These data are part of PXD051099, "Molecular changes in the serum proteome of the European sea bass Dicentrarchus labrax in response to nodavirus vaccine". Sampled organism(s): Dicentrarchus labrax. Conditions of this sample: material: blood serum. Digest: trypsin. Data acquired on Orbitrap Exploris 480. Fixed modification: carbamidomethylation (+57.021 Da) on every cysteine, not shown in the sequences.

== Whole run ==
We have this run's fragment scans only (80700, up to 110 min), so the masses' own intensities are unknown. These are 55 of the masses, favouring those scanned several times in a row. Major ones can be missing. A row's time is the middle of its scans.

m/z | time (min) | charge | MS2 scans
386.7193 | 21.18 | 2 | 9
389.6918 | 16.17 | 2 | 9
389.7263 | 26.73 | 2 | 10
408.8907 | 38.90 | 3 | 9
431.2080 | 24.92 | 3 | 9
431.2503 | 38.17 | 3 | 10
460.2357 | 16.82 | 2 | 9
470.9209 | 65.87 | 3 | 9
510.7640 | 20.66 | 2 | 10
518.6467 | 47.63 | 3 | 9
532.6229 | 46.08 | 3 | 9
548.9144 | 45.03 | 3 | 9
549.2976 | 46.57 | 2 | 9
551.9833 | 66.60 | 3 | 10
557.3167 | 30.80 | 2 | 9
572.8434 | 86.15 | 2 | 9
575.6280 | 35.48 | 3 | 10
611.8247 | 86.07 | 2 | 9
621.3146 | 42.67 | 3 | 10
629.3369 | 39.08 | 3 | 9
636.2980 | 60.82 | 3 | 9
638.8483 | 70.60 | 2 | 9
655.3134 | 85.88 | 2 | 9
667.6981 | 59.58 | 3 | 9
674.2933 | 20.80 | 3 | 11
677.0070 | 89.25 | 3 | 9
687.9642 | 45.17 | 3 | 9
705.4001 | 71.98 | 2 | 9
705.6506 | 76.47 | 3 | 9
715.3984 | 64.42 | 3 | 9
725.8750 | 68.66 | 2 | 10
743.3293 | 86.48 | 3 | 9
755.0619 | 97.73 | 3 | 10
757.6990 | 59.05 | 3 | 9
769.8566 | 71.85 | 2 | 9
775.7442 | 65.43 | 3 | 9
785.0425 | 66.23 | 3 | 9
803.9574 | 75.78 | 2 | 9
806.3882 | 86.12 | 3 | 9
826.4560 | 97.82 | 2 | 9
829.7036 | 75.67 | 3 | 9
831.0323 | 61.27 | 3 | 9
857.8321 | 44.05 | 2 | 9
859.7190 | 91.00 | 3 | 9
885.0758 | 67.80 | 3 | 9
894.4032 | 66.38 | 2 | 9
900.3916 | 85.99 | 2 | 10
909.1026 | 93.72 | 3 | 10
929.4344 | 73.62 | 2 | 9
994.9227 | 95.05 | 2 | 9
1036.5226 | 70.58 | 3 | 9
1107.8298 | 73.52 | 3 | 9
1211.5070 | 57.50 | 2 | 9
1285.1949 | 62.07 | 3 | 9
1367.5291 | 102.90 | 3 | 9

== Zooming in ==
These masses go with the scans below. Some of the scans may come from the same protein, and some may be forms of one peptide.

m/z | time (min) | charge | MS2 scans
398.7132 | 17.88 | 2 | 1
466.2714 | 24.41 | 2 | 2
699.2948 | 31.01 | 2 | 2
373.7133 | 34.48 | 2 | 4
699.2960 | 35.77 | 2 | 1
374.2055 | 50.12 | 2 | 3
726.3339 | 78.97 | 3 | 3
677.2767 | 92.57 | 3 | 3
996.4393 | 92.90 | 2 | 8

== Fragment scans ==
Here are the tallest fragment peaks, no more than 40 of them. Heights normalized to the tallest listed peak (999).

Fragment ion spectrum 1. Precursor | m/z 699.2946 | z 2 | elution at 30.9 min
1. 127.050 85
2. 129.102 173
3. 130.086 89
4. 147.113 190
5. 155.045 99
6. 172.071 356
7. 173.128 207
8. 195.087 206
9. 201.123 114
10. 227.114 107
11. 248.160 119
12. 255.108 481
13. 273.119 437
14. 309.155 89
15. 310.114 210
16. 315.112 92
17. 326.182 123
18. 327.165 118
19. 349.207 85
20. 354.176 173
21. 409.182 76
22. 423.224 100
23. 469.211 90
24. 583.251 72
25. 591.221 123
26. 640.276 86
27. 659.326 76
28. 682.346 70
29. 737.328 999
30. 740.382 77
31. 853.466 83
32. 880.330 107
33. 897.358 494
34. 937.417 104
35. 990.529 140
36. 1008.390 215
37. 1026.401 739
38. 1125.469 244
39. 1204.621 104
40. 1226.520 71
ID: GNTVECPGCFEK
Assignment confidence: 99%
Alternative assignments: none
Protein: Ig-like domain-containing protein (A0A8C4IS96)
Peaks accounted for: y_1 147.113 | y_3 423.224 | y_4 583.251 | y_5 640.276 | y_6 737.328 | y_7 897.358 | y_8 1026.401 | y_9 1125.469 | y_10 1226.520 | b_2 172.071 | b_3 273.119 | y_1-H2O 129.102 | y_1-NH3 130.086 | y_7-NH3 880.330 | y_8-H2O 1008.390 | b_2-NH3 155.045 | b_3-H2O 255.108 | b_4-H2O 354.176 | int(TV-CO) 173.128 | int(TV) 201.123 | int(CPG) 315.112 | int(PGCFE) 591.221

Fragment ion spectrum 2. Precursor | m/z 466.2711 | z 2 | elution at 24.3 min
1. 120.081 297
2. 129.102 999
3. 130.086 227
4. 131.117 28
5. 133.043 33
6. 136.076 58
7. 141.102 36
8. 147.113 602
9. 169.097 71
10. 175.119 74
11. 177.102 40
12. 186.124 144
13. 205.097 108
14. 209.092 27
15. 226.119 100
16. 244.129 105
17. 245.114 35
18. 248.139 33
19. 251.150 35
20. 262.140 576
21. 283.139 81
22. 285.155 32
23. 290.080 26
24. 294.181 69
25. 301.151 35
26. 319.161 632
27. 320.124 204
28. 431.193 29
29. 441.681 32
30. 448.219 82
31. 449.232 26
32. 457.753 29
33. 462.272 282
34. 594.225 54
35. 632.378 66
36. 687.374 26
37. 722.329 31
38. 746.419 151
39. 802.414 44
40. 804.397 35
ID: GKNGIPAFK
Assignment confidence: 99%
Alternative assignments: none
Protein: Ig-like domain-containing protein (A0A8C4IS96)
Peaks accounted for: y_1 147.113 | y_2 294.181 | y_4 462.272 | y_6 632.378 | y_7 746.419 | b_2 186.124 | y_1-H2O 129.102 | y_1-NH3 130.086 | b_2-NH3 169.097 | b_3-NH3 283.139 | int(NGI) 285.155 | imm(F) 120.081

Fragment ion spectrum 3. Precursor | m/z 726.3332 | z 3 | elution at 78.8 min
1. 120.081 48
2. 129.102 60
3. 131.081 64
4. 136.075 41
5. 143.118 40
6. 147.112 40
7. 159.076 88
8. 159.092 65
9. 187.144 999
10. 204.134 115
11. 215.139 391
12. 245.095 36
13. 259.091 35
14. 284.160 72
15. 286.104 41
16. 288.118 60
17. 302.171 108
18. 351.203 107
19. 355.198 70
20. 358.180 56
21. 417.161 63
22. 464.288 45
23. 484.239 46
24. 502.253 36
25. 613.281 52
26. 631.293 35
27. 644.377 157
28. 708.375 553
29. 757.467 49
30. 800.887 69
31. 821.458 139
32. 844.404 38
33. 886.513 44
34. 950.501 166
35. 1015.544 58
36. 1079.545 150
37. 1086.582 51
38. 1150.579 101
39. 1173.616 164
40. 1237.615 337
ID: SSEWSPSTEFTCLFEGKGK
Assignment confidence: 60%
Alternative assignments: none
Protein: Ig-like domain-containing protein (A0A8C4IS96), if the peptide is right
Peaks accounted for: y_1 147.112 | y_2 204.134 | y_14 2+ 800.887 | y_15 2+ 844.404 | y_1-H2O 129.102 | b_3-H2O 286.104 | imm(F) 120.081 | imm(W) 159.092

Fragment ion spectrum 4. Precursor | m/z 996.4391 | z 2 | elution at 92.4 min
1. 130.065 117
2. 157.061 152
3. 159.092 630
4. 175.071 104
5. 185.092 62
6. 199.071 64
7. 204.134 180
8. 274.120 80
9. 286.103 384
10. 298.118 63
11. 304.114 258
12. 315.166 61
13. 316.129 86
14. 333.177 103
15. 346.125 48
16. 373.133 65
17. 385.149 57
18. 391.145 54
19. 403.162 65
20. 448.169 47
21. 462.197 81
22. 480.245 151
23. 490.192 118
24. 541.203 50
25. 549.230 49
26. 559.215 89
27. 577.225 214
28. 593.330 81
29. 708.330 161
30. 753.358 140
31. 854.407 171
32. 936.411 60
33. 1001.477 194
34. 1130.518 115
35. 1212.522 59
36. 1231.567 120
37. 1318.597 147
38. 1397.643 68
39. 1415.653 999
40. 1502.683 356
ID: SSEWSPSTEFTCLFEGK
Assignment confidence: 99%
Alternative assignments: none
Protein: Ig-like domain-containing protein (A0A8C4IS96)
Peaks accounted for: y_2 204.134 | y_3 333.177 | y_4 480.245 | y_5 593.330 | y_6 753.358 | y_7 854.407 | y_8 1001.477 | y_9 1130.518 | y_10 1231.567 | y_11 1318.597 | y_12 1415.653 | y_12 2+ 708.330 | y_13 1502.683 | b_2 175.071 | b_3 304.114 | b_4 490.192 | b_5 577.225 | y_3-H2O 315.166 | y_12-H2O 1397.643 | b_2-H2O 157.061 | b_3-H2O 286.103 | b_5-H2O 559.215 | a_4 462.197 | a_5 549.230 | int(SP) 185.092 | int(WS) 274.120 | int(EW-H2O) 298.118 | int(EW) 316.129 | int(SEW-H2O) 385.149 | int(SEW) 403.162 | imm(W) 159.092

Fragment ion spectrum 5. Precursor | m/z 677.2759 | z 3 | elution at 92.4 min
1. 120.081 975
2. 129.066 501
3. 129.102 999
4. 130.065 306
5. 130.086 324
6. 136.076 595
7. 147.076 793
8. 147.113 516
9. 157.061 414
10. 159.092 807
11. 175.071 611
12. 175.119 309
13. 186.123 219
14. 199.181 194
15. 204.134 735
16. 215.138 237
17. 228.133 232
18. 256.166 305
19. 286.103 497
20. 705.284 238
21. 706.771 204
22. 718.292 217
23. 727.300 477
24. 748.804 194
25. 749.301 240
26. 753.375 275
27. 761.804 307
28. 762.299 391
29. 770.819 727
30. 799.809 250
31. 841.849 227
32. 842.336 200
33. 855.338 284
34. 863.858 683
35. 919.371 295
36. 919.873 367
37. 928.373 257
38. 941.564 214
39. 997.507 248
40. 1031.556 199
ID: SSEWSPSTEFTCLFEGK, carrying a calcium ion in place of two protons (+37.947 Da) at an undetermined site
Assignment confidence: 40%
Alternative assignments: none
Protein: Ig-like domain-containing protein (A0A8C4IS96), if the peptide is right
Peaks accounted for: y_1 147.113 | y_2 204.134 | y_12 2+ 727.300 | y_13 2+ 770.819 | y_14 2+ 863.858 | y_15 2+ 928.373 | b_2 175.071 | y_1-H2O 129.102 | y_1-NH3 130.086 | y_2-H2O 186.123 | y_12-H2O 2+ 718.292 | y_13-NH3 2+ 762.299 | y_14-NH3 2+ 855.338 | y_15-H2O 2+ 919.371 | y_15-NH3 2+ 919.873 | b_2-H2O 157.061 | b_3-H2O 286.103 | a_2 147.076 | imm(F) 120.081 | imm(W) 159.092

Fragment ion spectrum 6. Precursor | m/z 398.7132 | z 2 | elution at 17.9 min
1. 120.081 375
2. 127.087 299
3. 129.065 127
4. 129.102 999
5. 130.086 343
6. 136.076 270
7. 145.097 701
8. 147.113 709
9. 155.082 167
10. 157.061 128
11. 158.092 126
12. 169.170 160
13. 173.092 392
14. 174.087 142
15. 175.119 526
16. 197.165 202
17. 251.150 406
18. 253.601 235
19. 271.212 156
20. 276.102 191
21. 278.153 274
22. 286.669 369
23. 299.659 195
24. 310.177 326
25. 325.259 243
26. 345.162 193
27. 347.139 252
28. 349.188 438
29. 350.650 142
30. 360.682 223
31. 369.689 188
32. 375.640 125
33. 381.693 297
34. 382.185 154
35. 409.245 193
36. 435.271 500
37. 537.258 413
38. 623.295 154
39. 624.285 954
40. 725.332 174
ID: NSSVVYK
Assignment confidence: 45%
Alternative assignments: none
Protein: Ig-like domain-containing protein (A0A8C4IS96), if the peptide is right
Peaks accounted for: y_1 147.113 | y_2 310.177 | y_3 409.245 | y_1-H2O 129.102 | y_1-NH3 130.086 | a_2 174.087 | imm(Y) 136.076

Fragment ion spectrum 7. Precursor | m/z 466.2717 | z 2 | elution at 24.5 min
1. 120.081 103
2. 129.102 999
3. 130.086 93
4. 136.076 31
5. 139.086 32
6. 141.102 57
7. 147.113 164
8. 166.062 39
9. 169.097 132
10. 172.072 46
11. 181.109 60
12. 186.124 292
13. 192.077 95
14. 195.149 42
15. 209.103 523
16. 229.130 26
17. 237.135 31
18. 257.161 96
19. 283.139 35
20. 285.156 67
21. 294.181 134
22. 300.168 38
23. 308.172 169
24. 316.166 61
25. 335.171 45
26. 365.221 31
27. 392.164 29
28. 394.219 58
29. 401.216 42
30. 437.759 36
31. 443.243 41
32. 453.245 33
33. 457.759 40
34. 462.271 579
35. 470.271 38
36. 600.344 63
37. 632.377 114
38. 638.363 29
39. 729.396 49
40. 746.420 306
Same precursor as scan 2 and at about the same time. Shared peaks include that scan's b_2, y_1, y_2, y_4, y_6 and y_7.
ID: GKNGIPAFK
Assignment confidence: 99%
Alternative assignments: none
Protein: Ig-like domain-containing protein (A0A8C4IS96)
Peaks accounted for: y_1 147.113 | y_2 294.181 | y_3 365.221 | y_4 462.271 | y_6 632.377 | y_7 746.420 | y_8 2+ 437.759 | b_2 186.124 | b_3 300.168 | b_5 470.271 | b_7 638.363 | y_1-H2O 129.102 | y_1-NH3 130.086 | y_7-NH3 729.396 | b_2-NH3 169.097 | b_3-NH3 283.139 | b_5-NH3 453.245 | prec-NH3 2+ 457.759 | int(NG) 172.072 | int(NGI) 285.156 | int(PAF) 316.166 | imm(F) 120.081

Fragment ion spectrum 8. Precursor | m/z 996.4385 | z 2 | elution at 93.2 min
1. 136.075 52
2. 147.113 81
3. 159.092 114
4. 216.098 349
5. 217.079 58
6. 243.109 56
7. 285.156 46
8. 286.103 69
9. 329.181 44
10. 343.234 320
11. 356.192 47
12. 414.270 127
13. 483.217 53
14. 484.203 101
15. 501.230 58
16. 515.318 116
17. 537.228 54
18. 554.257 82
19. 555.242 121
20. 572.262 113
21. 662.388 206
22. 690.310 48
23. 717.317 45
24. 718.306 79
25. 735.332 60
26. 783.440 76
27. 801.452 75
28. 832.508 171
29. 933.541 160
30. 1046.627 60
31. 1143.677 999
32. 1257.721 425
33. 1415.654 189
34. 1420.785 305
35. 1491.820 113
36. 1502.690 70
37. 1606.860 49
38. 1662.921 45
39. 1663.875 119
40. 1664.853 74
ID: SSEWSPSTEFTCLFEGK
Assignment confidence: 60%
Alternative assignments: none
Protein: Ig-like domain-containing protein (A0A8C4IS96), if the peptide is right
Peaks accounted for: y_1 147.113 | y_12 1415.654 | y_13 1502.690 | b_3-H2O 286.103 | imm(W) 159.092
Probably co-isolated: TNIGNAYNPLTGIFTAPVK [z=2] - b_2 216.098 | b_3 329.181 | y_3 343.234 | y_4 414.270 | y_5 515.318 | y_6 662.388 | y_9 933.541 | y_10 1046.627 | y_11 1143.677 | y_12 1257.721 | y_13 1420.785 | y_14 1491.820

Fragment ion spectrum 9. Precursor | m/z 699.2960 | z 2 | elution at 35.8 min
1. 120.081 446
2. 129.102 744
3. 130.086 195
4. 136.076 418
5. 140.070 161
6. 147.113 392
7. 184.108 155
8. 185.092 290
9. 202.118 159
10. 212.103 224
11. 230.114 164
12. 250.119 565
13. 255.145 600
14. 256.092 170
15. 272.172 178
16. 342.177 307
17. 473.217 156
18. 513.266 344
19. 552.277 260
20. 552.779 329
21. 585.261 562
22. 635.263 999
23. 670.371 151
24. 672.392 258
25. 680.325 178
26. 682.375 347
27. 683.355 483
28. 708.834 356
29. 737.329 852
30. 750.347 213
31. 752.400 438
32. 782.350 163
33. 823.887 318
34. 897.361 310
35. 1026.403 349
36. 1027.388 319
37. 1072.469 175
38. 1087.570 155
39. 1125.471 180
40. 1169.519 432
Same precursor as scan 1, but 5 min later. Recurring here: scan 1's y_1, y_6, y_7, y_8 and y_9.
ID: GNTVECPGCFEK
Assignment confidence: 90%
Alternative assignments: none
Protein: Ig-like domain-containing protein (A0A8C4IS96)
Peaks accounted for: y_1 147.113 | y_6 737.329 | y_7 897.361 | y_8 1026.403 | y_9 1125.471 | y_1-H2O 129.102 | y_1-NH3 130.086 | b_3-NH3 256.092 | imm(F) 120.081

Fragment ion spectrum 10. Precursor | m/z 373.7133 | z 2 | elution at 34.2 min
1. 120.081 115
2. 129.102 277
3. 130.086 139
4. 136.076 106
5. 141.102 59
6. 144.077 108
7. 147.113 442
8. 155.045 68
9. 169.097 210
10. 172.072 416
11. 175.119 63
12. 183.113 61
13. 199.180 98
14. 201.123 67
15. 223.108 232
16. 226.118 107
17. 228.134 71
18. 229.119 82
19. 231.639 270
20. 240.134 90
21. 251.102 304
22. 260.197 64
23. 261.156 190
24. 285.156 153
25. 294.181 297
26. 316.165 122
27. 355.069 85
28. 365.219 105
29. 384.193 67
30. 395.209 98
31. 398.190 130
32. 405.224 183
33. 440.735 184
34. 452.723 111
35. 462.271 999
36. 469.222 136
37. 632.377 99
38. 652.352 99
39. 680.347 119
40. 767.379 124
Against scan 2, this peptide measures about 185.12 Da lighter. The peaks in common include scan 2's y_1, y_2, y_4 and y_6.
ID: NGIPAFK
Assignment confidence: 99%
Alternative assignments: none
Protein: Ig-like domain-containing protein (A0A8C4IS96)
Peaks accounted for: y_1 147.113 | y_2 294.181 | y_3 365.219 | y_4 462.271 | y_4 2+ 231.639 | y_6 632.377 | b_2 172.072 | b_3 285.156 | y_1-H2O 129.102 | y_1-NH3 130.086 | b_2-NH3 155.045 | a_2 144.077 | int(PA-CO) 141.102 | int(PA) 169.097 | int(PAF) 316.165 | imm(F) 120.081

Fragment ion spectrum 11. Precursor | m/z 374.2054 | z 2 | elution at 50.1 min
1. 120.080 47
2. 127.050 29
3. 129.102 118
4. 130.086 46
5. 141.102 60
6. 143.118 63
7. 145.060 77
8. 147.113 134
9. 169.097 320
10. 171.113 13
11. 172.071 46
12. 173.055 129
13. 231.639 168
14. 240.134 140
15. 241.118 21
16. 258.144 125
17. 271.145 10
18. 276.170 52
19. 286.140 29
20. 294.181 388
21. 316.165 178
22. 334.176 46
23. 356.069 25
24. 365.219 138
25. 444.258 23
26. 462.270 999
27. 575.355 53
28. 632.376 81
Relative to scan 10, the neutral mass is about 0.98 Da heavier. Recurring here: that scan's y_1, y_2, y_3, y_4, y_4 2+ and y_6. Moved by the same mass: scan 10's b_2 to 173.055, b_3 to 286.140.
ID: N(+0.98)GIPAFK
Assignment confidence: 99%
Alternative assignments: none
Protein: Ig-like domain-containing protein (A0A8C4IS96)
Peaks accounted for: y_1 147.113 | y_2 294.181 | y_3 365.219 | y_4 462.270 | y_4 2+ 231.639 | y_5 575.355 | y_6 632.376 | b_2 173.055 | b_3 286.140 | y_1-H2O 129.102 | y_1-NH3 130.086 | y_2-H2O 276.170 | y_4-H2O 444.258 | a_2 145.060 | a_3 258.144 | int(PA-CO) 141.102 | int(GI-CO) 143.118 | int(PA) 169.097 | int(GI) 171.113 | int(PAF) 316.165 | imm(F) 120.080

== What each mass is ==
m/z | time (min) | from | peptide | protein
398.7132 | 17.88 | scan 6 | NSSVVYK (only a guess) | Ig-like domain-containing protein (A0A8C4IS96), if the peptide is right
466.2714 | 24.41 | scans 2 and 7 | GKNGIPAFK | Ig-like domain-containing protein (A0A8C4IS96)
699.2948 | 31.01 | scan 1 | GNTVECPGCFEK | Ig-like domain-containing protein (A0A8C4IS96)
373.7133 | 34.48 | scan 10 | NGIPAFK | Ig-like domain-containing protein (A0A8C4IS96)
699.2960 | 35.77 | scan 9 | GNTVECPGCFEK | Ig-like domain-containing protein (A0A8C4IS96)
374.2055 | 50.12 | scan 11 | N(+0.98)GIPAFK | Ig-like domain-containing protein (A0A8C4IS96)
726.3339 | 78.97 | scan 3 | SSEWSPSTEFTCLFEGKGK (uncertain) | Ig-like domain-containing protein (A0A8C4IS96), if the peptide is right
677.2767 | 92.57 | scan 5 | SSEWSPSTEFTCLFEGK plus a calcium ion in place of two protons (+37.947 Da), site not determined (only a guess) | Ig-like domain-containing protein (A0A8C4IS96), if the peptide is right
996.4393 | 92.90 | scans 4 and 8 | SSEWSPSTEFTCLFEGK | Ig-like domain-containing protein (A0A8C4IS96)

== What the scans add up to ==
- Scans 1, 2, 4, 7, 9, 10 and 11: 4 peptides of Ig-like domain-containing protein (A0A8C4IS96). These scans cover residues 308-333 and 341-352 of its 497 residues. Scans 3, 5, 6 and 8 may belong here too.